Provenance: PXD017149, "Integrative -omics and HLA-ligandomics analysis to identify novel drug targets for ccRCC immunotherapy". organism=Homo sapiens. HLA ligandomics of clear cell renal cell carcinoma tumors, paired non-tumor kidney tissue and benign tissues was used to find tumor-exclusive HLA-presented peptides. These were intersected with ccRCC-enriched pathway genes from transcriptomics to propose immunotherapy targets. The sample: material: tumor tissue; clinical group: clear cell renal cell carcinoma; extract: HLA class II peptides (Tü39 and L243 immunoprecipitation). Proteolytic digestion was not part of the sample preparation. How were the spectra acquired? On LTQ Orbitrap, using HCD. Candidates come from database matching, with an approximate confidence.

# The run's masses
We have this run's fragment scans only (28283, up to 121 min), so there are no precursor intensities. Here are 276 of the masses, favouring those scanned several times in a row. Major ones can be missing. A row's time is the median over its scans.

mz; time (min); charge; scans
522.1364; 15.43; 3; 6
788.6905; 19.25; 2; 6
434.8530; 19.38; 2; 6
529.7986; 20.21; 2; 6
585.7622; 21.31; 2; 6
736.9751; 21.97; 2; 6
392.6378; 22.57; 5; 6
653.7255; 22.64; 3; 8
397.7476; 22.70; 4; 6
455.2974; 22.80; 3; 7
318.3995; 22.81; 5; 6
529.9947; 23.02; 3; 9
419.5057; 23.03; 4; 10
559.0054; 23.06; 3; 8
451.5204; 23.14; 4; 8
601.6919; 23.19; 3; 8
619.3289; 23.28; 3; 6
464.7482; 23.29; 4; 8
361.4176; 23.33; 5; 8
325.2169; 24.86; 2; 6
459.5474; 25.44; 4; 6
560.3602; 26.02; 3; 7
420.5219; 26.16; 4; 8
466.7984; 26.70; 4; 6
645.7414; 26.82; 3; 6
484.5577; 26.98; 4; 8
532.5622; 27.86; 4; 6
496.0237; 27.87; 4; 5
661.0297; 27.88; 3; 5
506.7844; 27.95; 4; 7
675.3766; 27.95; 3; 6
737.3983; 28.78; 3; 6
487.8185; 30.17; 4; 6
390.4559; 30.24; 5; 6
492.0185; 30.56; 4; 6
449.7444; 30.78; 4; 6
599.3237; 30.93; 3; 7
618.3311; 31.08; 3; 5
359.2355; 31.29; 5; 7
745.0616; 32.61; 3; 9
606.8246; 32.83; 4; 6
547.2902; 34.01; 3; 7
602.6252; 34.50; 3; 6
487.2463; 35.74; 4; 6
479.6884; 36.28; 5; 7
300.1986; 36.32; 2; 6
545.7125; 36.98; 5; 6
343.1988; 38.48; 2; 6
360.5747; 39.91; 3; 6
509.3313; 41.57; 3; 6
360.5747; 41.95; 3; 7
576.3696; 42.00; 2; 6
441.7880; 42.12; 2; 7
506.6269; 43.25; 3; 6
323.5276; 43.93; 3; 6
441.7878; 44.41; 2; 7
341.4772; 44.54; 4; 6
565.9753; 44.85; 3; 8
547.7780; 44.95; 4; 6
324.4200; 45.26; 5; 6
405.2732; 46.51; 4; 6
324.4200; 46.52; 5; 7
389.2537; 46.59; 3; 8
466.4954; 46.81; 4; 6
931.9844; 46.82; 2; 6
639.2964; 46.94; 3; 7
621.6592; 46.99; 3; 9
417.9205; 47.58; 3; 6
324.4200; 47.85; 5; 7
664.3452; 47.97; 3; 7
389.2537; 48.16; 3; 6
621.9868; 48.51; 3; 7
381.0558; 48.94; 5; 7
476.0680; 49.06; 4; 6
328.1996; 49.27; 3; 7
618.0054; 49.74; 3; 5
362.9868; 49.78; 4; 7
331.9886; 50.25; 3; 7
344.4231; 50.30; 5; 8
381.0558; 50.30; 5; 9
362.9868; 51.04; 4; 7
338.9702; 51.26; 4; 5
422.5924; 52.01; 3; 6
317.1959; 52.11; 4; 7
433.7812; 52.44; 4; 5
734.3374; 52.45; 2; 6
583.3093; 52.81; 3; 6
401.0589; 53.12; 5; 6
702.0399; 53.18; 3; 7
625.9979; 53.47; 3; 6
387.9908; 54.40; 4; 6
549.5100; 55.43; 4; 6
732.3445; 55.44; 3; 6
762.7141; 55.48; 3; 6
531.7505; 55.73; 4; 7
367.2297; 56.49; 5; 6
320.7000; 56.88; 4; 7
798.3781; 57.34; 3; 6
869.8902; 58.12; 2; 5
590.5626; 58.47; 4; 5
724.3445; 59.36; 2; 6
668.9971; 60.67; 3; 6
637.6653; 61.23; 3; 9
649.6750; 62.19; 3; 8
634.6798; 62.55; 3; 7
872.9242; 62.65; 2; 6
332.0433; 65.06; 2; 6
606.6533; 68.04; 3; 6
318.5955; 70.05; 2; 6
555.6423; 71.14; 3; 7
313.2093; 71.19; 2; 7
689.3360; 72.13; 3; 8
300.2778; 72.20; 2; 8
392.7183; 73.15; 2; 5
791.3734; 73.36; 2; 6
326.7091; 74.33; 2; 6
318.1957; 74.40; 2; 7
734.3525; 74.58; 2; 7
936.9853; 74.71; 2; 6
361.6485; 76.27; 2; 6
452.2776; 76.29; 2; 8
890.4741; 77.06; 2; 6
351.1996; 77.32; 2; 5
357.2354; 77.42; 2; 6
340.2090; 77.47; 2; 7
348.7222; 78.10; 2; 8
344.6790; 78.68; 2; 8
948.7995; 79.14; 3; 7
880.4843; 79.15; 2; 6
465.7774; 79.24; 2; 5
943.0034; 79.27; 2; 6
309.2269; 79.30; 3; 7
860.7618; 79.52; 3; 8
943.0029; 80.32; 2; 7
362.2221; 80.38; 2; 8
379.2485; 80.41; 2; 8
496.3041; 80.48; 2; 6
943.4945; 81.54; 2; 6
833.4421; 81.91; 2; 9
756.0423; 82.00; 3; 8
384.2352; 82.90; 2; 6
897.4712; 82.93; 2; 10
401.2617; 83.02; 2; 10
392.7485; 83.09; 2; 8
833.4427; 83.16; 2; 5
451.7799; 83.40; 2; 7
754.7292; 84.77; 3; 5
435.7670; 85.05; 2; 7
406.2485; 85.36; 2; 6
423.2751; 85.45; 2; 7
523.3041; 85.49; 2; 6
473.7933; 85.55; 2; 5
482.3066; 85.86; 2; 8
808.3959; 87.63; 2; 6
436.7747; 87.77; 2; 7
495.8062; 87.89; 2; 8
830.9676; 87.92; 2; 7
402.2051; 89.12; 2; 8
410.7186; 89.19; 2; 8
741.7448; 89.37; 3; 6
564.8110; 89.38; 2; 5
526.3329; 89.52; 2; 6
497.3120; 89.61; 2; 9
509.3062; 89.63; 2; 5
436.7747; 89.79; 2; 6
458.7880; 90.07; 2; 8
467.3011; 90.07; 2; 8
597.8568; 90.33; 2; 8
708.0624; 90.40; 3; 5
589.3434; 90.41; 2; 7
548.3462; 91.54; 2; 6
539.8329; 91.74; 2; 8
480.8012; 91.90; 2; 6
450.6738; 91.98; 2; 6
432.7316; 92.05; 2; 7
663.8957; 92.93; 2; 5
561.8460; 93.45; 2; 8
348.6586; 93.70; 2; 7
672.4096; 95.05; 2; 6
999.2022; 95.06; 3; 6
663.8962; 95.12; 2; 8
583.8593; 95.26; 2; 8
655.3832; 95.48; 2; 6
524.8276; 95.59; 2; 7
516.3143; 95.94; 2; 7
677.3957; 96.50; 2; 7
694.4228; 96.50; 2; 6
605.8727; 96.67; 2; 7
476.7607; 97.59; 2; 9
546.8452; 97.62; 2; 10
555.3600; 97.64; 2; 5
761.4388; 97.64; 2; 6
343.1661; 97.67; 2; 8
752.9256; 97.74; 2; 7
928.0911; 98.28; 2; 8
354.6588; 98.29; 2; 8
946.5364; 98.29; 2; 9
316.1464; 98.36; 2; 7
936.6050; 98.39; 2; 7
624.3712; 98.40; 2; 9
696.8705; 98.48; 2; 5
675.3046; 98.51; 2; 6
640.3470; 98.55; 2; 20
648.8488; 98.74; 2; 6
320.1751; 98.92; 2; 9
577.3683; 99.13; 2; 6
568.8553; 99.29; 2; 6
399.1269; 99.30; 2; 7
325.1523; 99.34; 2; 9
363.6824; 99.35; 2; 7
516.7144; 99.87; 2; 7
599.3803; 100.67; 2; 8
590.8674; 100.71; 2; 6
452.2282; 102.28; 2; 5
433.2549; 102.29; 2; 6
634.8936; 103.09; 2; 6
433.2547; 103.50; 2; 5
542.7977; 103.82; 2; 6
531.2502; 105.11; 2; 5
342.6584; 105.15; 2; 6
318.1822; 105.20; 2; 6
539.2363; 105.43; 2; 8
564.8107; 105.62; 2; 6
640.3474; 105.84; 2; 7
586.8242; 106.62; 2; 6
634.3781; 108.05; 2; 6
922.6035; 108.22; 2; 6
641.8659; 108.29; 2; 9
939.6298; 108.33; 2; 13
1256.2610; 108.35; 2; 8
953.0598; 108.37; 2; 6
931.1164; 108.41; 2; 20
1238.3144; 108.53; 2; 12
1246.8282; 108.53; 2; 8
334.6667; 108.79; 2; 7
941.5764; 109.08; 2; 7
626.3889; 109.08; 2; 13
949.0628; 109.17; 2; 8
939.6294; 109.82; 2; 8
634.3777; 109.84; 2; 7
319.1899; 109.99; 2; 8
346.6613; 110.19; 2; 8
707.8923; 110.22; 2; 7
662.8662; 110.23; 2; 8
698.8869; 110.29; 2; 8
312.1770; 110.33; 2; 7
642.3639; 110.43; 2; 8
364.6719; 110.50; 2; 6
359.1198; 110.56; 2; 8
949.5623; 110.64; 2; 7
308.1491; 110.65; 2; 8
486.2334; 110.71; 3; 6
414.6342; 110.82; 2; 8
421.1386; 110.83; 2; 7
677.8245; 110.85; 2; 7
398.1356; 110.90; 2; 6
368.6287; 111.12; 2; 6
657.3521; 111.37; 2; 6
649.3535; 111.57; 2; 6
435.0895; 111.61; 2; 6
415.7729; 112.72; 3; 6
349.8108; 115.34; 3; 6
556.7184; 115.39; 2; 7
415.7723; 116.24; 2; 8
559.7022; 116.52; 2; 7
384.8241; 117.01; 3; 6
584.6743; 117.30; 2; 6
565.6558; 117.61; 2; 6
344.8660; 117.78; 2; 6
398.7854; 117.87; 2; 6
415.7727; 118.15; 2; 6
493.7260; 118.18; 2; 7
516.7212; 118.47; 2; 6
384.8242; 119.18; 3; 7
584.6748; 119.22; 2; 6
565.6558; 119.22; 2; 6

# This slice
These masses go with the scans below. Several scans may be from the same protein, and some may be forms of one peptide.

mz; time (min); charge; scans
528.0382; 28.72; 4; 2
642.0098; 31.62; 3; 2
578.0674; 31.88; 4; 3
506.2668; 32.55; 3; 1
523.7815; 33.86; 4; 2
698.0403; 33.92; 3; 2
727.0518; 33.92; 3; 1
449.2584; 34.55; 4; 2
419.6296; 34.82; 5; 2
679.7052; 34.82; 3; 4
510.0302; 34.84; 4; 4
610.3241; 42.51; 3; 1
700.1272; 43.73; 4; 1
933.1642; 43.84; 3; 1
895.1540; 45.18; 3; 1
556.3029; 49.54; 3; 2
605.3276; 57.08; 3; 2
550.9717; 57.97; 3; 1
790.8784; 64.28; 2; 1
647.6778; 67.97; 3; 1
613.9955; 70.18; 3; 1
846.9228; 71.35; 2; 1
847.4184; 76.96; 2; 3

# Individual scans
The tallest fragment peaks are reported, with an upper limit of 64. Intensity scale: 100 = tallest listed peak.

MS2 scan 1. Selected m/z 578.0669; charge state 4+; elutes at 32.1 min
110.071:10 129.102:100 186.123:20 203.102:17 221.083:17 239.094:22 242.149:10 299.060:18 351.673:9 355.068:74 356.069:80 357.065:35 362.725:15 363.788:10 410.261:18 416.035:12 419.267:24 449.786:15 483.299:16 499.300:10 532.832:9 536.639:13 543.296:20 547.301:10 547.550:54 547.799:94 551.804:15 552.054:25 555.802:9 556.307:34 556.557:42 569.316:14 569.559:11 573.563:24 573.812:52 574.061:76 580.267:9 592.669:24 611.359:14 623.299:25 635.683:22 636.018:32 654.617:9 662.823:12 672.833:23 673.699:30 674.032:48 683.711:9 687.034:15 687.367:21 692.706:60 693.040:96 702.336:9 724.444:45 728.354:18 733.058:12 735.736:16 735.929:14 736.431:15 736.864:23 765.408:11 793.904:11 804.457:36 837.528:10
Fragment ions:
y7	702.336
y7 2+	351.673
y11 2+	623.299
y12 2+	672.833
y13 2+	736.864
b2	242.149
b4	499.300
b6	724.444
b6 2+	362.725
b7	837.528
b7 2+	419.267
b8 2+	483.299
b9 2+	532.832
b12 2+	735.929
b13 2+	804.457
b13 3+	536.639
b15 3+	592.669
b16 3+	635.683
b17 3+	673.699
b18 3+	692.706
y13-NH3 2+	728.354
b7-H2O 2+	410.261
prec-H2O 4+	573.563
prec-NH3 4+	573.812
Imm-H	110.071
prec-NH3 4+ 13C	574.061
b16 3+ 13C	636.018
b17 3+ 13C	674.032
b18 3+ 13C	693.040
b12 2+ 13C	736.431
Suggested sequence: IQRTPKIQVYSRHPAENGKS
Estimated confidence: 0.99
Could also be: none in contention
Source protein: Beta-2-microglobulin (B2M, P61769)

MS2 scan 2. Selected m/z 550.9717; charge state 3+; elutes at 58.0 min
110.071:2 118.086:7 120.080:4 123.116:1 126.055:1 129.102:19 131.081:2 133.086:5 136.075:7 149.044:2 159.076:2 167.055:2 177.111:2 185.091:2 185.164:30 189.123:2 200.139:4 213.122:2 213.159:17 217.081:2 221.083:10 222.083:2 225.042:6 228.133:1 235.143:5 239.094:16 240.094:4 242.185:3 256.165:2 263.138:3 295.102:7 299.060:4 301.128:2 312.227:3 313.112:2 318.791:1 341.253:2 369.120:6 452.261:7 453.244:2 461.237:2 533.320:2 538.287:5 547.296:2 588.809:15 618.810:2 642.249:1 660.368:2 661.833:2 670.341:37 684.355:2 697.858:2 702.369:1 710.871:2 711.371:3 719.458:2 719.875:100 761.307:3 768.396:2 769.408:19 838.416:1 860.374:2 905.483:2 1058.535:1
Fragment ions:
y5	547.296
y8 2+	452.261
y10 2+	538.287
y11 2+	588.809
y12 2+	670.341
y13 2+	719.875
y14 2+	769.408
b2	213.159
b3	312.227
y10-NH3	1058.535
y12-NH3 2+	661.833
y13-H2O 2+	710.871
a2	185.164
internal TG-CO	131.081
internal TG	159.076
internal VY-CO	235.143
internal VY	263.138
Imm-Y	136.075
y13-H2O 2+ 13C	711.371
Suggested sequence: IVVYTGDRTVMGRIA
Estimated confidence: 0.99
Could also be: none in contention
Source protein: Sodium/potassium-transporting ATPase subunit alpha-1 (ATP1A1, P05023)

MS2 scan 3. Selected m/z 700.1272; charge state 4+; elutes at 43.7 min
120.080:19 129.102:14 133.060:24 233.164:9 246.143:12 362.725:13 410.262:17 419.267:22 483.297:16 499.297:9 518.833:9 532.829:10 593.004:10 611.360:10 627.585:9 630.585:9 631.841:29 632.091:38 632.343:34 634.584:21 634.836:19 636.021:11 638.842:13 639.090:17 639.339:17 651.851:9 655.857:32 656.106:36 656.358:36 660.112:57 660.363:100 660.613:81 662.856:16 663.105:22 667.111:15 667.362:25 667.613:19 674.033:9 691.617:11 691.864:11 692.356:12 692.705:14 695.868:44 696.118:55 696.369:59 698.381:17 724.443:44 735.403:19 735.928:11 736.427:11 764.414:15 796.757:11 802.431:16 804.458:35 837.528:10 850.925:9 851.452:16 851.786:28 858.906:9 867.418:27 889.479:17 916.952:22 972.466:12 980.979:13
Against scan 1, the neutral mass is about 488.24 Da heavier. The peaks in common include that scan's b6 2+, b7, b7 2+, b8 2+, b9 2+, b12 2+, b13 2+ and b18 3+. Moved by the same mass, divided by the ion's charge: scan 1's y11 2+ to 867.418 (y15 2+ here), y12 2+ to 916.952 (y16 2+ here), y13 2+ to 980.979 (y17 2+ here).
Fragment ions:
y1	133.060
y2	246.143
y15 2+	867.418
y16 2+	916.952
y17 2+	980.979
b4	499.297
b6	724.443
b6 2+	362.725
b7	837.528
b7 2+	419.267
b8 2+	483.297
b9 2+	532.829
b12 2+	735.928
b13 2+	804.458
b18 3+	692.705
b19 3+	735.403
b20 3+	764.414
b21 3+	802.431
b22 3+	851.452
y15-NH3 2+	858.906
y17-NH3 2+	972.466
b7-H2O 2+	410.262
prec-NH3 4+	695.868
Imm-F	120.080
prec-NH3 4+ 13C	696.118
prec-NH3 4+ 13C2	696.369
b12 2+ 13C	736.427
b22 3+ 13C	851.786
Suggested sequence: IQRTPKIQVYSRHPAENGKSNFLN
Estimated confidence: 0.99
Could also be: none in contention
Source protein: Beta-2-microglobulin (B2M, P61769)

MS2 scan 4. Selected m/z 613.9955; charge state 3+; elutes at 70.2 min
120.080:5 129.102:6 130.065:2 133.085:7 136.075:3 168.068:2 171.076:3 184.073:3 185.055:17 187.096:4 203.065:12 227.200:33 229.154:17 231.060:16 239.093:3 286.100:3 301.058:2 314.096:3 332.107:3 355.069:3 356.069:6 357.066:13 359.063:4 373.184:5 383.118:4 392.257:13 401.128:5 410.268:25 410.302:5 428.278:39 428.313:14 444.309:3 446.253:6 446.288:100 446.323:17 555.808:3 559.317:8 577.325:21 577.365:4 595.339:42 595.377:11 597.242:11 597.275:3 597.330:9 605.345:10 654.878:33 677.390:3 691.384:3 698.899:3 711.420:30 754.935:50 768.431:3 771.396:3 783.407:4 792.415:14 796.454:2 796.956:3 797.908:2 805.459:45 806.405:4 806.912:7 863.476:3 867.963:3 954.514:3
Fragment ions:
y2	229.154
y7	768.431
y8	954.514
y9 2+	555.808
y10 2+	605.345
y11 2+	654.878
y12 2+	711.420
y13 2+	754.935
y14 2+	805.459
b2	231.060
b3	332.107
b14 2+	806.405
y14-H2O 2+	796.454
b3-H2O	314.096
b4-H2O	401.128
a2	203.065
y14-H2O 2+ 13C	796.956
b14 2+ 13C	806.912
Suggested sequence: DDTSIVVRWSRPQAPI
Estimated confidence: 0.99
Could also be: none in contention
Source protein: Fibronectin (FN1, P02751)

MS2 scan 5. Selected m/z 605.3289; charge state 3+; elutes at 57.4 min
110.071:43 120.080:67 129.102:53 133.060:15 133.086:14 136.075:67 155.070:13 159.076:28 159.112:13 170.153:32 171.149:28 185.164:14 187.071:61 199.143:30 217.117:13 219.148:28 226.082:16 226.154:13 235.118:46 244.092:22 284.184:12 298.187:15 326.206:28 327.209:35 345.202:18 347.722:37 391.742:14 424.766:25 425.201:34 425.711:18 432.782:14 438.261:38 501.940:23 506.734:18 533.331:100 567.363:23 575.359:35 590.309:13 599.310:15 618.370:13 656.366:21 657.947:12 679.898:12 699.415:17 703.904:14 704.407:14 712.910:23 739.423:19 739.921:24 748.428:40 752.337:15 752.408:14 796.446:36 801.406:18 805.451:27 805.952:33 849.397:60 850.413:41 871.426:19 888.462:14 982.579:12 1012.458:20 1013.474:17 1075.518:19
Fragment ions:
y8	888.462
b2	235.118
b11 2+	656.366
b12 2+	712.910
b13 2+	748.428
b14 2+	805.451
y2-H2O	187.071
y8-NH3	871.426
y10-NH3	1075.518
b3-H2O	345.202
b12-H2O 2+	703.904
b12-NH3 2+	704.407
b13-H2O 2+	739.423
b13-NH3 2+	739.921
b14-H2O 2+	796.446
Imm-H	110.071
Imm-F	120.080
b14 2+ 13C	805.952
Suggested sequence: HPKFIVGFTRQLANEG
Estimated confidence: 0.90
Could also be: none in contention
Source protein: C-C motif chemokine 20 (CCL20, P78556)

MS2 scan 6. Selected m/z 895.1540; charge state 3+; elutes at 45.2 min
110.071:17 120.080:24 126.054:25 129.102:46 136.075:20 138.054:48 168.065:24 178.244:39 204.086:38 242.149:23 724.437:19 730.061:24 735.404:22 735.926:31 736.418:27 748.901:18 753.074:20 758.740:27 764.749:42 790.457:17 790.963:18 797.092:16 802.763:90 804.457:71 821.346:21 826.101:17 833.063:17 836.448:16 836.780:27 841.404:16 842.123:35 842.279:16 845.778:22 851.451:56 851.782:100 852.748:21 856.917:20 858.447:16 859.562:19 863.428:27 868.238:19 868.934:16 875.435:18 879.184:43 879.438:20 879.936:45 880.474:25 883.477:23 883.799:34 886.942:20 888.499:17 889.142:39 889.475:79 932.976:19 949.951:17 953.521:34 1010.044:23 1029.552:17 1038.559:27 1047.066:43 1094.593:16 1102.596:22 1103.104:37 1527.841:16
Compared with scan 3, this peptide measures about 114.04 Da lighter. Shared peaks include that scan's b6, b12 2+ and b13 2+.
Fragment ions:
b2	242.149
b6	724.437
b12 2+	735.926
b13 2+	804.457
b15 2+	888.499
b17 2+	1010.044
b18 2+	1038.559
b19 2+	1102.596
b18-H2O 2+	1029.552
prec-H2O 3+	889.142
prec-NH3 3+	889.475
Imm-H	110.071
Imm-F	120.080
Imm-Y	136.075
b19 2+ 13C	1103.104
Suggested sequence: IQRTPKIQVYSRHPAENGKSNFL
Estimated confidence: 0.90
Could also be: none in contention
Source protein: Beta-2-microglobulin (B2M, P61769)

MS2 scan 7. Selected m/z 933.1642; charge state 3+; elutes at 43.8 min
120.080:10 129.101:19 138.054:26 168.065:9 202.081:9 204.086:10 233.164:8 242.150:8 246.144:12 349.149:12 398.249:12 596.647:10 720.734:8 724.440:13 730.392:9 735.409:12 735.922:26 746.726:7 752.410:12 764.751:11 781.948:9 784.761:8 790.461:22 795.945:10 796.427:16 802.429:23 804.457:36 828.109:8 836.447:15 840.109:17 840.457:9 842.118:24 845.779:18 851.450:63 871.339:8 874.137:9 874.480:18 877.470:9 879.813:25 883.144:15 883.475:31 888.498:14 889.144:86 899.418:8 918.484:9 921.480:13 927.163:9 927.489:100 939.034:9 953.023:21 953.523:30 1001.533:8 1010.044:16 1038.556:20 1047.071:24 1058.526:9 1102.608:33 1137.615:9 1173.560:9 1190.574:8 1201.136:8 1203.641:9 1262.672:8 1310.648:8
The same neutral mass as scan 3, at another charge and at about the same time. Shared peaks include scan 3's b6, b12 2+, b13 2+ and y2.
Fragment ions:
y2	246.144
y11	1190.574
b2	242.150
b3	398.249
b6	724.440
b12 2+	735.922
b13 2+	804.457
b15 2+	888.498
b16 2+	953.023
b17 2+	1010.044
b18 2+	1038.556
b19 2+	1102.608
y11-NH3	1173.560
b13-NH3 2+	795.945
b17-NH3 2+	1001.533
b20-NH3 2+	1137.615
prec-H2O 3+	927.163
prec-NH3 3+	927.489
internal SNF	349.149
Imm-F	120.080
b16 2+ 13C	953.523
Suggested sequence: IQRTPKIQVYSRHPAENGKSNFLN
Estimated confidence: 0.90
Could also be: none in contention
Source protein: Beta-2-microglobulin (B2M, P61769)

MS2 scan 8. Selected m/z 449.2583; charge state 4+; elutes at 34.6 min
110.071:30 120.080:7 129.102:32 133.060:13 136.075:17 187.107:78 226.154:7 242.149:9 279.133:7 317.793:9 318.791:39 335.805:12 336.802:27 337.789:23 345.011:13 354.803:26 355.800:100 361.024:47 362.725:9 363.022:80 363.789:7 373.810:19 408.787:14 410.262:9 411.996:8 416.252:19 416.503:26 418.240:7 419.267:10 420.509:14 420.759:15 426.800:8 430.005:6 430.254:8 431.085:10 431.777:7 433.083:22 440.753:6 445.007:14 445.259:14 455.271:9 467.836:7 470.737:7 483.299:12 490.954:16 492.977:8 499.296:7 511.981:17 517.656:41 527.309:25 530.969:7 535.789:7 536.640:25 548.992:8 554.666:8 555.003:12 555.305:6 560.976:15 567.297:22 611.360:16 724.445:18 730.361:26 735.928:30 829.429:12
Compared with scan 1, this peptide measures about 515.23 Da lighter. Recurring here: scan 1's b2, b4, b6, b6 2+, b7 2+, b8 2+, b12 2+ and b13 3+. Shifted by that mass: that scan's y7 to 187.107 (y2 here).
Fragment ions:
y2	187.107
y5	567.297
y6	730.361
y7	829.429
y9 2+	535.789
y14 3+	560.976
b2	242.149
b4	499.296
b6	724.445
b6 2+	362.725
b7 2+	419.267
b8 2+	483.299
b12 2+	735.928
b12 3+	490.954
b13 3+	536.640
y8-NH3 2+	470.737
b7-H2O 2+	410.262
Imm-H	110.071
Imm-Y	136.075
Suggested sequence: IQRTPKIQVYSRHPA
Estimated confidence: 0.99
Could also be: none in contention
Source protein: Beta-2-microglobulin (B2M, P61769)

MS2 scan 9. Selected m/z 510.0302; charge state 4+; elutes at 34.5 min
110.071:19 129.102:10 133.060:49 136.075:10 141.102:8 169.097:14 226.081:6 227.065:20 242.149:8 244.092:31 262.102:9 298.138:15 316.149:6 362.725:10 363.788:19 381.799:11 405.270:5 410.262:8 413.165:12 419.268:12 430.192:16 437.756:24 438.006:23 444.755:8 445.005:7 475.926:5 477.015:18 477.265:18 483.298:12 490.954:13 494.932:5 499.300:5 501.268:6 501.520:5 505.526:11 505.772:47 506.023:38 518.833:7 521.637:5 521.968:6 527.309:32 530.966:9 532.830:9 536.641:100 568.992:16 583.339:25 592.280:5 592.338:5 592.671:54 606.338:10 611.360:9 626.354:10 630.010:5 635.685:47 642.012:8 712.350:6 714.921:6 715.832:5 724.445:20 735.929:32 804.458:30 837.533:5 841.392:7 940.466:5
Against scan 8, the neutral mass is about 243.09 Da heavier. Shared peaks include that scan's b4, b6, b6 2+, b7 2+, b8 2+, b12 2+, b12 3+ and b13 3+. Shifted by that mass, divided by the ion's charge: that scan's y2 to 430.192 (y4 here), y14 3+ to 642.012 (y16 3+ here).
Fragment ions:
y1	133.060
y2	262.102
y4	430.192
y16 3+	642.012
b2	242.149
b4	499.300
b6	724.445
b6 2+	362.725
b7	837.533
b7 2+	419.268
b8 2+	483.298
b9 2+	532.830
b12 2+	735.929
b12 3+	490.954
b13 2+	804.458
b13 3+	536.641
b14 3+	568.992
b15 3+	592.671
b16 3+	635.685
y2-H2O	244.092
y4-NH3	413.165
y10-NH3 2+	592.280
b7-H2O 2+	410.262
prec-H2O 4+	505.526
prec-NH3 4+	505.772
internal PA-CO	141.102
internal PA	169.097
internal PAE	298.138
Imm-H	110.071
Imm-Y	136.075
prec-NH3 4+ 13C	506.023
Suggested sequence: IQRTPKIQVYSRHPAEN
Estimated confidence: 0.99
Could also be: none in contention
Source protein: Beta-2-microglobulin (B2M, P61769)

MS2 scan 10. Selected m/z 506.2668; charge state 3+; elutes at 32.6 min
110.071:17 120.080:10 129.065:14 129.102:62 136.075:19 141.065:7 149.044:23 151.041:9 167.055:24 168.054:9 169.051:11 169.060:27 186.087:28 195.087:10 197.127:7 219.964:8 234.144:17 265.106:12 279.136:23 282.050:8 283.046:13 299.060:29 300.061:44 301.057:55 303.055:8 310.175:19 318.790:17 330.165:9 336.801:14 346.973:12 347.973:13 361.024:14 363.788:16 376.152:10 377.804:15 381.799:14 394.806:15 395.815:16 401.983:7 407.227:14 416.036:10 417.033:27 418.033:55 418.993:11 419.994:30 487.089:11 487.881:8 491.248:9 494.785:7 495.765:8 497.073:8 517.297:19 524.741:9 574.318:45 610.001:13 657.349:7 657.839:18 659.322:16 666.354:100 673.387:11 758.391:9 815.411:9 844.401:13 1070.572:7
Fragment ions:
y2	234.144
y5	517.297
y6	574.318
y7	673.387
y12 2+	666.354
b2	186.087
b7	844.401
y1-H2O	129.102
y12-H2O 2+	657.349
y12-NH3 2+	657.839
b2-NH3	169.060
internal PRQYN	659.322
internal PRQYNV	758.391
Imm-Y	136.075
Suggested sequence: GQPRQYNVGPSVSK
Estimated confidence: 0.90
Could also be: none in contention
Source protein: Fibronectin (FN1, P02751)

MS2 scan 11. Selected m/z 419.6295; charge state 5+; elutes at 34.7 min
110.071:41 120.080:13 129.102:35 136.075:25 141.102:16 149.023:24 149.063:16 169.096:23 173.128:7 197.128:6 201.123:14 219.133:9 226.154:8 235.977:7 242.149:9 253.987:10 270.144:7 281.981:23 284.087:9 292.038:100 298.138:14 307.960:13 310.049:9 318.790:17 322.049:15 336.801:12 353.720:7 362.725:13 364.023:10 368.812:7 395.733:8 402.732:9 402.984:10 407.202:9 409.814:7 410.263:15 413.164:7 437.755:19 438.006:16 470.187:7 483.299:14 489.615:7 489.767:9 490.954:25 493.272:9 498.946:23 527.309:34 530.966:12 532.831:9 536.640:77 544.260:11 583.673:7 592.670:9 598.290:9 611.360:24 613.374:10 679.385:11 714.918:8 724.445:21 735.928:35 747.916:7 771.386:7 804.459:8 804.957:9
Compared with scan 9, this peptide measures about 57.02 Da heavier. Shared peaks include that scan's b6 2+, b8 2+, b9 2+, b12 2+, b12 3+, b13 2+, b13 3+ and b15 3+.
Fragment ions:
b2	242.149
b6	724.445
b6 2+	362.725
b8 2+	483.299
b9 2+	532.831
b12 2+	735.928
b12 3+	490.954
b13 2+	804.459
b13 3+	536.640
b15 3+	592.670
y5-NH3	470.187
b6-H2O 2+	353.720
b7-H2O 2+	410.263
internal PAE	298.138
internal YSR	407.202
internal YSRH	544.260
Imm-H	110.071
Imm-Y	136.075
b13 2+ 13C	804.957
Suggested sequence: IQRTPKIQVYSRHPAENG
Estimated confidence: 0.90
Could also be: none in contention
Source protein: Beta-2-microglobulin (B2M, P61769)

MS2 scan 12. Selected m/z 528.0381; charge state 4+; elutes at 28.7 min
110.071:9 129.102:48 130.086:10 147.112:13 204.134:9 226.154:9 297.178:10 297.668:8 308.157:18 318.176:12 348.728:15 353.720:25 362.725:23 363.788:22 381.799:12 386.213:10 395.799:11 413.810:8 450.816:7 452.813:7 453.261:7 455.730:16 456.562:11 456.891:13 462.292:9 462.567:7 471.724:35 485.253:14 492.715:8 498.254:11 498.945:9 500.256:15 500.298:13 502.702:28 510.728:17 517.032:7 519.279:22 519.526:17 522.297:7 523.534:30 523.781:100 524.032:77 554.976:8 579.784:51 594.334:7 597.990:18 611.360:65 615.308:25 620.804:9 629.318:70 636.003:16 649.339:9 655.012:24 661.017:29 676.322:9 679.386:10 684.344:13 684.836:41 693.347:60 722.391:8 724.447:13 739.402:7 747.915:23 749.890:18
Fragment ions:
y1	147.112
y2	204.134
y3	318.176
y6	615.308
y6 2+	308.157
y9 2+	498.254
y10 2+	579.784
y11 2+	629.318
y12 2+	693.347
y12 3+	462.567
y13 2+	749.890
y13 3+	500.256
b3	386.213
b5	611.360
b6	724.447
b6 2+	362.725
b11 2+	679.386
b11 3+	453.261
b12 2+	747.915
b12 3+	498.945
b14 3+	554.976
b15 3+	597.990
b16 3+	636.003
b17 3+	655.012
y1-H2O	129.102
y1-NH3	130.086
y11-NH3 2+	620.804
y12-H2O 2+	684.344
y12-NH3 2+	684.836
b5-NH3	594.334
b5-H2O 2+	297.178
b5-NH3 2+	297.668
b6-H2O 2+	353.720
b12-NH3 2+	739.402
prec-H2O 4+	523.534
prec-NH3 4+	523.781
internal PK	226.154
Imm-H	110.071
prec-NH3 4+ 13C	524.032
Suggested sequence: QRTPKIQVYSRHPAENGK
Estimated confidence: 0.99
Could also be: none in contention
Source protein: Beta-2-microglobulin (B2M, P61769)

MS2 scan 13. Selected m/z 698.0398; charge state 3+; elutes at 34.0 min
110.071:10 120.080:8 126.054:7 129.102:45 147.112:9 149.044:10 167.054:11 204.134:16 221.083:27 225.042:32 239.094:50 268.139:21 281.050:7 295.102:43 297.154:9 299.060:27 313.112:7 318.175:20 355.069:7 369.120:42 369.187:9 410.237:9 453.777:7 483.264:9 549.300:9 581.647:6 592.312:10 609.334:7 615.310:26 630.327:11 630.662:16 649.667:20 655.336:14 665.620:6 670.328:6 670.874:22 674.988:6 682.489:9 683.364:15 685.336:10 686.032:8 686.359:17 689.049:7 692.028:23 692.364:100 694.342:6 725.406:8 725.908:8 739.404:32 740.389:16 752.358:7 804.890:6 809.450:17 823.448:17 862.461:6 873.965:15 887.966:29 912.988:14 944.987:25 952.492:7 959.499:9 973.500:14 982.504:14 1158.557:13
Relative to scan 12, the neutral mass is about 17.03 Da lighter. The peaks in common include scan 12's y1, y2, y3 and y6. Shifted by that mass, divided by the ion's charge: that scan's b3 to 369.187, b11 2+ to 670.874, b12 2+ to 739.404.
Fragment ions:
y1	147.112
y2	204.134
y3	318.175
y6	615.310
y7	752.358
y10	1158.557
y15 2+	862.461
y16 2+	912.988
b2	268.139
b3	369.187
b9 2+	549.300
b11 2+	670.874
b12 2+	739.404
b14 2+	823.448
b15 2+	887.966
b16 2+	944.987
b17 2+	973.500
y1-H2O	129.102
prec-H2O 3+	692.028
prec-NH3 3+	692.364
Imm-H	110.071
Suggested sequence: (pyro)-QRTPKIQVYSRHPAENGK
Estimated confidence: 0.99
Could also be: none in contention
Source protein: Beta-2-microglobulin (B2M, P61769)

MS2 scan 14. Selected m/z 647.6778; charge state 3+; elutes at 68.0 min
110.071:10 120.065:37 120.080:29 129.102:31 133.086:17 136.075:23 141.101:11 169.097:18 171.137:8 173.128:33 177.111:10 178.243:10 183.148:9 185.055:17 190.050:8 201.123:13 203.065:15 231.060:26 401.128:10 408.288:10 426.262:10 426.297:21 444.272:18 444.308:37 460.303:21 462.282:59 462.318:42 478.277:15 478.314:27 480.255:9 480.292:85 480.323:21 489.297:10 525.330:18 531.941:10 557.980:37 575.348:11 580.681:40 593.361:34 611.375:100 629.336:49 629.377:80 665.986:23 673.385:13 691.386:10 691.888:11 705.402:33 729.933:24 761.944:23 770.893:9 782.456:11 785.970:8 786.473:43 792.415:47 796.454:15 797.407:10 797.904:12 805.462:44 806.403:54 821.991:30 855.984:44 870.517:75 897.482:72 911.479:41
Against scan 4, the neutral mass is about 101.05 Da heavier. Shared peaks include scan 4's b2 and b14 2+. Shifted by that mass, divided by the ion's charge: scan 4's y11 2+ to 705.402 (y12 2+ here), y12 2+ to 761.944 (y13 2+ here), y13 2+ to 805.462 (y14 2+ here), y14 2+ to 855.984 (y15 2+ here).
Fragment ions:
y1	120.065
y7	782.456
y12 2+	705.402
y13 2+	761.944
y14 2+	805.462
y15 2+	855.984
b2	231.060
b13 2+	770.893
b14 2+	806.403
b16 2+	911.479
y14-H2O 2+	796.454
b4-H2O	401.128
b14-H2O 2+	797.407
b14-NH3 2+	797.904
a2	203.065
Suggested sequence: DDTSIVVRWSRPQAPIT
Estimated confidence: 0.99
Could also be: none in contention
Source protein: Fibronectin (FN1, P02751)

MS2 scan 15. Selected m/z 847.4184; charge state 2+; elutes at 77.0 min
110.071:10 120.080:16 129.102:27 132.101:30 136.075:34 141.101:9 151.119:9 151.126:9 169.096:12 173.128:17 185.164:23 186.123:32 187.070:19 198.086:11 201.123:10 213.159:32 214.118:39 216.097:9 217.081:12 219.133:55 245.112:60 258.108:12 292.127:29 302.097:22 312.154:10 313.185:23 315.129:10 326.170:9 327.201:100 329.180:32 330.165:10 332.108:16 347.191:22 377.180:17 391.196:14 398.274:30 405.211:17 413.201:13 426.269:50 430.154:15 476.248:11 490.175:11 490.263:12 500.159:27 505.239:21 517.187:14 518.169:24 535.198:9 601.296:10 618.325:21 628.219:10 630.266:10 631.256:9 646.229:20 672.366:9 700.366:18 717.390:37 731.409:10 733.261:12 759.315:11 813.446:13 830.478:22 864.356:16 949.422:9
Fragment ions:
y1	132.101
y2	219.133
y3	347.191
y8	864.356
b2	213.159
b3	327.201
b4	426.269
b6	717.390
b7	830.478
y2-H2O	201.123
y3-H2O	329.180
y3-NH3	330.165
y6-H2O	630.266
y6-NH3	631.256
y7-H2O	759.315
b6-NH3	700.366
b7-NH3	813.446
a2	185.164
a4	398.274
internal VN-CO	186.123
internal GE	187.070
internal QS-H2O	198.086
internal VN	214.118
internal QS	216.097
internal SE	217.081
internal EQ	258.108
internal YQ	292.127
internal EDG	302.097
internal VNV	313.185
internal GEQ	315.129
internal SED	332.108
internal NVY	377.180
internal VYQ	391.196
internal YQI	405.211
internal DGEQ	430.154
internal VNVY	476.248
internal NVYQ	505.239
Imm-Y	136.075
Suggested sequence: IVNVYQISEDGEQSL
Estimated confidence: 0.99
Could also be: none in contention
Source protein: Fibronectin (FN1, P02751)

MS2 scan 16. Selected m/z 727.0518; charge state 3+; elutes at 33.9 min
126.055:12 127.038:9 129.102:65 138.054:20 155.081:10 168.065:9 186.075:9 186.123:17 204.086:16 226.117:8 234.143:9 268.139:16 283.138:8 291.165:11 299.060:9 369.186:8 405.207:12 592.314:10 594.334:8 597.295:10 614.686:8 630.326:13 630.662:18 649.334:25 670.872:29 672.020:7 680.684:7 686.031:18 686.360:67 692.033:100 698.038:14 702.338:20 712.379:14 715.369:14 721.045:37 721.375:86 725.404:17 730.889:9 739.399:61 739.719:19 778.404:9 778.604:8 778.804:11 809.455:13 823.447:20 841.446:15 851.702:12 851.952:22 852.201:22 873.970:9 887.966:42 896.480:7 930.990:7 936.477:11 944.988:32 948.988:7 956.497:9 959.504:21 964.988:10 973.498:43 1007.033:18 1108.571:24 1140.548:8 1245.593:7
Relative to scan 13, this peptide measures about 87.04 Da heavier. Recurring here: scan 13's b2, b3, b11 2+, b12 2+, b14 2+, b15 2+, b16 2+ and b17 2+. Moved by the same mass: scan 13's y1 to 234.143 (y2 here), y2 to 291.165 (y3 here), y3 to 405.207 (y4 here), y6 to 702.338 (y7 here), y10 to 1245.593 (y11 here).
Fragment ions:
y2	234.143
y3	291.165
y4	405.207
y7	702.338
y11	1245.593
y17 2+	956.497
b2	268.139
b3	369.186
b5	594.334
b11 2+	670.872
b12 2+	739.399
b14 2+	823.447
b15 2+	887.966
b16 2+	944.988
b17 2+	973.498
b12-NH3 2+	730.889
b16-NH3 2+	936.477
b17-NH3 2+	964.988
prec-H2O 3+	721.045
prec-NH3 3+	721.375
internal PAENGK	597.295
Suggested sequence: (pyro)-QRTPKIQVYSRHPAENGKS
Estimated confidence: 0.99
Could also be: none in contention
Source protein: Beta-2-microglobulin (B2M, P61769)

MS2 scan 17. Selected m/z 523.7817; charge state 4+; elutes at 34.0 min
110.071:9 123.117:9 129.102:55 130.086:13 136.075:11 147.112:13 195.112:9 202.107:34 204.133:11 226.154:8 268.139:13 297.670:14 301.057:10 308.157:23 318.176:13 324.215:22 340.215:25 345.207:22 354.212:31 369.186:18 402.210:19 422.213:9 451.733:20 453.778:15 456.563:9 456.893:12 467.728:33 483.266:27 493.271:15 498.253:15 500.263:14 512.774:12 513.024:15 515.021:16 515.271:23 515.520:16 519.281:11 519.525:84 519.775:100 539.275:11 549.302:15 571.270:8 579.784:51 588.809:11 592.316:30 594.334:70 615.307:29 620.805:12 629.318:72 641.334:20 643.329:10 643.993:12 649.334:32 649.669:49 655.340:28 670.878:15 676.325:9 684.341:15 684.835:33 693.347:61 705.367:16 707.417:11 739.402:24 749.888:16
The same neutral mass as scan 13, at another charge and at about the same time. Recurring here: scan 13's b3, b9 2+, b11 2+, b12 2+, y1, y2, y3 and y6.
Fragment ions:
y1	147.112
y2	204.133
y3	318.176
y6	615.307
y6 2+	308.157
y9 2+	498.253
y10 2+	579.784
y11 2+	629.318
y12 2+	693.347
y13 2+	749.888
y13 3+	500.263
b2	268.139
b3	369.186
b5	594.334
b5 2+	297.670
b6	707.417
b6 2+	354.212
b9 2+	549.302
b11 2+	670.878
b12 2+	739.402
b12 3+	493.271
b15 3+	592.316
b17 3+	649.334
y1-H2O	129.102
y1-NH3	130.086
y10-NH3 2+	571.270
y11-NH3 2+	620.805
y12-H2O 2+	684.341
y12-NH3 2+	684.835
b6-H2O 2+	345.207
prec-H2O 4+	519.281
prec-NH3 4+	519.525
internal PK	226.154
Imm-H	110.071
Imm-Y	136.075
prec-NH3 4+ 13C	519.775
b17 3+ 13C	649.669
Suggested sequence: (pyro)-QRTPKIQVYSRHPAENGK
Estimated confidence: 0.99
Could also be: none in contention
Source protein: Beta-2-microglobulin (B2M, P61769)

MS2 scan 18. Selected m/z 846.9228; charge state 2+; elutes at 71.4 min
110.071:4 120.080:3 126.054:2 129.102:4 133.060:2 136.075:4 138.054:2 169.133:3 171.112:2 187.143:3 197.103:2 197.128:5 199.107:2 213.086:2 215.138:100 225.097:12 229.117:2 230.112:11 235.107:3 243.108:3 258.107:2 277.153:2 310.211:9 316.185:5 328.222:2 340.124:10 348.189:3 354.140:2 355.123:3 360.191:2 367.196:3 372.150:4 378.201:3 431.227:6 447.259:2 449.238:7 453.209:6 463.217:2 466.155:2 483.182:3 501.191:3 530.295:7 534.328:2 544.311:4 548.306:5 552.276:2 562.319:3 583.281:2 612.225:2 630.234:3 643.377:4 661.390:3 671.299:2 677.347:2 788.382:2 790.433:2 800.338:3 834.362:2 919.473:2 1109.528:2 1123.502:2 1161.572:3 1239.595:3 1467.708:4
Fragment ions:
y3	316.185
b2	215.138
b3	328.222
b5	562.319
b6	661.390
b7	790.433
b8	919.473
b10	1161.572
b2-H2O	197.128
b3-H2O	310.211
b5-H2O	544.311
b6-H2O	643.377
a2	187.143
a5	534.328
internal AV	171.112
internal TP	199.107
internal VE	229.117
internal QE-CO	230.112
internal YA	235.107
internal NQ	243.108
internal QE	258.107
internal IY	277.153
internal IYA	348.189
internal ENQ-H2O	354.140
internal TIY-H2O	360.191
internal ENQ	372.150
internal TIY	378.201
internal IYAV	447.259
internal TIYA	449.238
internal YAVE	463.217
internal EENQ	501.191
Imm-Y	136.075
Suggested sequence: ITIYAVEENQESTPV
Estimated confidence: 0.99
Could also be: none in contention
Source protein: Fibronectin (FN1, P02751)
Probable co-eluting peptide: SHDLVQEAIDHAQDL (2+), giving b2 225.097, b3 340.124, b4 453.209, b5 552.276, y5 583.281

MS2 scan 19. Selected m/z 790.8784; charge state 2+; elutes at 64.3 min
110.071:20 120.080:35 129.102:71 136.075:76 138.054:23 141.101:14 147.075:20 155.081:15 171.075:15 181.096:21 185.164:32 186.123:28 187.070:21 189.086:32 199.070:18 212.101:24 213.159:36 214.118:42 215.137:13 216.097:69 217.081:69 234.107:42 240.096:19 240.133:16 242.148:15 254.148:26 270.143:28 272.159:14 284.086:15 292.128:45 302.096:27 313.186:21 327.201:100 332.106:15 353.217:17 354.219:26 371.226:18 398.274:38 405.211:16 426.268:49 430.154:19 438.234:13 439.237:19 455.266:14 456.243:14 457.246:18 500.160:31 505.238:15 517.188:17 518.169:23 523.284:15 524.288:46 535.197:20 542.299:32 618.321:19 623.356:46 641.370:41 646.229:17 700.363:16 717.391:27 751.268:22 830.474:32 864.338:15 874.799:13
Relative to scan 15, the neutral mass is about 113.08 Da lighter. Recurring here: scan 15's b2, b3, b4, b6 and b7. Shifted by that mass: that scan's y3 to 234.107 (y2 here), y8 to 751.268 (y7 here).
Fragment ions:
y2	234.107
y5	535.197
y7	751.268
b2	213.159
b3	327.201
b4	426.268
b6	717.391
b7	830.474
y2-H2O	216.097
y2-NH3	217.081
y5-H2O	517.188
y5-NH3	518.169
y6-H2O	646.229
b6-NH3	700.363
a2	185.164
a4	398.274
internal EDG-H2O	284.086
internal EDG	302.096
internal VNV	313.186
internal SED	332.106
internal YQI	405.211
internal DGEQ	430.154
internal NVYQ	505.238
Imm-Y	136.075
Suggested sequence: IVNVYQISEDGEQS
Estimated confidence: 0.99
Could also be: none in contention
Source protein: Fibronectin (FN1, P02751)

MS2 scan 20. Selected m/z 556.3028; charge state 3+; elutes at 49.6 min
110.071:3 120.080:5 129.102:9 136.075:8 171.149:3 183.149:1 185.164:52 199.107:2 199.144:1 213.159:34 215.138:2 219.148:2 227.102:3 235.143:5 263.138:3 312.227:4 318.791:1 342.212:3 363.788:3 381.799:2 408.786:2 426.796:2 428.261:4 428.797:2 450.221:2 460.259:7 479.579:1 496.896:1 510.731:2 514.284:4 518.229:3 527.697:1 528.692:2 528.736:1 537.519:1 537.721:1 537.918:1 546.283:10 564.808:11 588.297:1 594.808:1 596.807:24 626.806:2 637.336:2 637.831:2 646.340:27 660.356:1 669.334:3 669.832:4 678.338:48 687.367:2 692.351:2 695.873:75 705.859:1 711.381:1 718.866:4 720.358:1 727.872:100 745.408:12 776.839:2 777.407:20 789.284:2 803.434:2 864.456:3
Relative to scan 2, the neutral mass is about 15.99 Da heavier. Recurring here: scan 2's b2 and b3. Shifted by that mass, divided by the ion's charge: that scan's y8 2+ to 460.259, y10 2+ to 546.283, y11 2+ to 596.807, y12 2+ to 678.338, y13 2+ to 727.872.
Fragment ions:
y8 2+	460.259
y10 2+	546.283
y11 2+	596.807
y12 2+	678.338
y13 2+	727.872
y14 2+	777.407
b2	213.159
b3	312.227
y3-NH3	342.212
y8-CH4SO 2+	428.261
y10-CH4SO 2+	514.284
y11-CH4SO 2+	564.808
y11-NH3 2+	588.297
y12-CH4SO 2+	646.340
y12-H2O 2+	669.334
y12-NH3 2+	669.832
y13-CH4SO 2+	695.873
y13-H2O 2+	718.866
y14-CH4SO 2+	745.408
a2	185.164
internal VV-CO	171.149
internal VV	199.144
internal VY-CO	235.143
internal VY	263.138
Imm-Y	136.075
Suggested sequence: IVVYTGDRTVM(ox)GRIA
Estimated confidence: 0.90
Could also be: none in contention
Source protein: Sodium/potassium-transporting ATPase subunit alpha-1 (ATP1A1, P05023)

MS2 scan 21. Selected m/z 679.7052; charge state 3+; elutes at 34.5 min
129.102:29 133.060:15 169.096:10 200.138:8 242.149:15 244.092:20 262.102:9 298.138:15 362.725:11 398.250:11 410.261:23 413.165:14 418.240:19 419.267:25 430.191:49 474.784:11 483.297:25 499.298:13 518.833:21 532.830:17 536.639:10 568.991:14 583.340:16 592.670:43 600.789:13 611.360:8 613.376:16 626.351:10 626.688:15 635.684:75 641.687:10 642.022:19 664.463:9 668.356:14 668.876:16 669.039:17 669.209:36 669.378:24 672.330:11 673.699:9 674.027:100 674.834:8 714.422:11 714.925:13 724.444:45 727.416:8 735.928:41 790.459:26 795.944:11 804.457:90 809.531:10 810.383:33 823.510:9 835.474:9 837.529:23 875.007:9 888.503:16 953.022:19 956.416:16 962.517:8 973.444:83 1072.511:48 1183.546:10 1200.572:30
The same neutral mass as scan 9, at another charge and at about the same time. The peaks in common include scan 9's b7 2+, b8 2+, b9 2+, b12 2+, b13 2+, y1, y2 and y4.
Fragment ions:
y1	133.060
y2	262.102
y4	430.191
y7	810.383
y8	973.444
y9	1072.511
y10	1200.572
y10 2+	600.789
b2	242.149
b3	398.250
b4	499.298
b6	724.444
b6 2+	362.725
b7	837.529
b7 2+	419.267
b8 2+	483.297
b9 2+	532.830
b12 2+	735.928
b13 2+	804.457
b15 2+	888.503
b16 2+	953.022
y2-H2O	244.092
y4-NH3	413.165
y8-NH3	956.416
y10-NH3	1183.546
b7-H2O 2+	410.261
b8-NH3 2+	474.784
b12-NH3 2+	727.416
b13-NH3 2+	795.944
a7	809.531
prec-H2O 3+	673.699
prec-NH3 3+	674.027
internal PA	169.096
internal PAE	298.138
Suggested sequence: IQRTPKIQVYSRHPAEN
Estimated confidence: 0.99
Could also be: none in contention
Source protein: Beta-2-microglobulin (B2M, P61769)

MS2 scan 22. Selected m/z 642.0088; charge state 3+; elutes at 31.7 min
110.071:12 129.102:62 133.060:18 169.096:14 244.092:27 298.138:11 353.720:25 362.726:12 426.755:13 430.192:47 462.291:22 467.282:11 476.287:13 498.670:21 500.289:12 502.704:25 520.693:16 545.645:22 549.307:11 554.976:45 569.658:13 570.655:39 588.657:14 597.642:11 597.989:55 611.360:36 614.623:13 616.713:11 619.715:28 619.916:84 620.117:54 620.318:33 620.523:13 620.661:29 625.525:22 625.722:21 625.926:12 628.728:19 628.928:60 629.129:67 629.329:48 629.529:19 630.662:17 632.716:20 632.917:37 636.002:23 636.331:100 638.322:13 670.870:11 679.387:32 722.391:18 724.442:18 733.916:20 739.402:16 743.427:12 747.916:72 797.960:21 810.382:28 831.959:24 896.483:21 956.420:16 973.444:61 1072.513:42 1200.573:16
Against scan 9, this peptide measures about 113.09 Da lighter. The peaks in common include that scan's y1 and y4. Shifted by that mass, divided by the ion's charge: that scan's b6 to 611.360 (b5 here), b7 to 724.442 (b6 here), b7 2+ to 362.726 (b6 2+ here), b8 2+ to 426.755 (b7 2+ here), b9 2+ to 476.287 (b8 2+ here).
Fragment ions:
y1	133.060
y4	430.192
y7	810.382
y8	973.444
y9	1072.513
y10	1200.573
b5	611.360
b6	724.442
b6 2+	362.726
b7 2+	426.755
b8 2+	476.287
b11 2+	679.387
b12 2+	747.916
b14 2+	831.959
b15 2+	896.483
y2-H2O	244.092
y8-NH3	956.420
b6-H2O 2+	353.720
b8-H2O 2+	467.282
b9-NH3 2+	549.307
b11-NH3 2+	670.870
b12-NH3 2+	739.402
prec-H2O 3+	636.002
prec-NH3 3+	636.331
internal PAE	298.138
Imm-H	110.071
Suggested sequence: QRTPKIQVYSRHPAEN
Estimated confidence: 0.99
Could also be: none in contention
Source protein: Beta-2-microglobulin (B2M, P61769)

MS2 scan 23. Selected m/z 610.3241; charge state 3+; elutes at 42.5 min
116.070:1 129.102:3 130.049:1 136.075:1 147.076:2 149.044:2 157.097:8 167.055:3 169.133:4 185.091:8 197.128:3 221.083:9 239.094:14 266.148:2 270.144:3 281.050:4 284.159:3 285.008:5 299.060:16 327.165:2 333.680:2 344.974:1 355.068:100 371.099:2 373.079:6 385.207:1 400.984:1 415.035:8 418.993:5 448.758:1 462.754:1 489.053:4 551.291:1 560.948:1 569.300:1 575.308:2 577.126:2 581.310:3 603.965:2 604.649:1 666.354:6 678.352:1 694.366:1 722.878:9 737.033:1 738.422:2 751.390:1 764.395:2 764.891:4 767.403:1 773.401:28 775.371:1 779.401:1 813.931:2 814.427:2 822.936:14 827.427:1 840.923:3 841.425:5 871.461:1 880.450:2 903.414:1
Fragment ions:
y1	116.070
y3	270.144
y4	327.165
y6	569.300
y7	666.354
y7 2+	333.680
y8	767.403
y13 2+	694.366
y14 2+	722.878
y15 2+	773.401
y16 2+	822.936
y17 2+	871.461
y17 3+	581.310
b2	185.091
b3	284.159
b4	385.207
y15-H2O 2+	764.395
y15-NH3 2+	764.891
y16-H2O 2+	813.931
y16-NH3 2+	814.427
b3-H2O	266.148
a2	157.097
prec-NH3 3+	604.649
internal PKNGPG	551.291
Imm-Y	136.075
Suggested sequence: SPVTGYRVTTTPKNGPGP
Estimated confidence: 0.99
Could also be: none in contention
Source protein: Fibronectin (FN1, P02751)

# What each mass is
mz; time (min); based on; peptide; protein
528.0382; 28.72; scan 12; QRTPKIQVYSRHPAENGK; B2M
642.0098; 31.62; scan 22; QRTPKIQVYSRHPAEN; B2M
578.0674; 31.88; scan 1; IQRTPKIQVYSRHPAENGKS; B2M
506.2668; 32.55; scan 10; GQPRQYNVGPSVSK; FN1
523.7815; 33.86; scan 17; (pyro)-QRTPKIQVYSRHPAENGK; B2M
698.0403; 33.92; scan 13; (pyro)-QRTPKIQVYSRHPAENGK; B2M
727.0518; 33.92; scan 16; (pyro)-QRTPKIQVYSRHPAENGKS; B2M
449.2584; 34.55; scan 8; IQRTPKIQVYSRHPA; B2M
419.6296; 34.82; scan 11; IQRTPKIQVYSRHPAENG; B2M
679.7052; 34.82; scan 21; IQRTPKIQVYSRHPAEN; B2M
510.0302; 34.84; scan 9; IQRTPKIQVYSRHPAEN; B2M
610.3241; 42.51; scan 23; SPVTGYRVTTTPKNGPGP; FN1
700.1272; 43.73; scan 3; IQRTPKIQVYSRHPAENGKSNFLN; B2M
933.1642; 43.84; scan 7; IQRTPKIQVYSRHPAENGKSNFLN; B2M
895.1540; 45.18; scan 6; IQRTPKIQVYSRHPAENGKSNFL; B2M
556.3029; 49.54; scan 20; IVVYTGDRTVM(ox)GRIA; ATP1A1
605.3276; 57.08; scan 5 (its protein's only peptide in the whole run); HPKFIVGFTRQLANEG; CCL20 (rests on one peptide)
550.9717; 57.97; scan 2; IVVYTGDRTVMGRIA; ATP1A1
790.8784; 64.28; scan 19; IVNVYQISEDGEQS; FN1
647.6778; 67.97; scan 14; DDTSIVVRWSRPQAPIT; FN1
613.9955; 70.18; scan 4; DDTSIVVRWSRPQAPI; FN1
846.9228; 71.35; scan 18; ITIYAVEENQESTPV; FN1
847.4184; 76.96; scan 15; IVNVYQISEDGEQSL; FN1

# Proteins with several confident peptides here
- Scans 1, 3, 6, 7, 8, 9, 11, 12, 13, 16, 17, 21 and 22: 9 peptides of Beta-2-microglobulin (B2M, P61769). These scans cover residues 21-44 of its 119 residues.
- Scans 4, 10, 14, 15, 18, 19 and 23: 7 peptides of Fibronectin (FN1, P02751). These scans cover residues 787-801, 823-839, 878-892, 1037-1050 and 1658-1675 of its 2477 residues.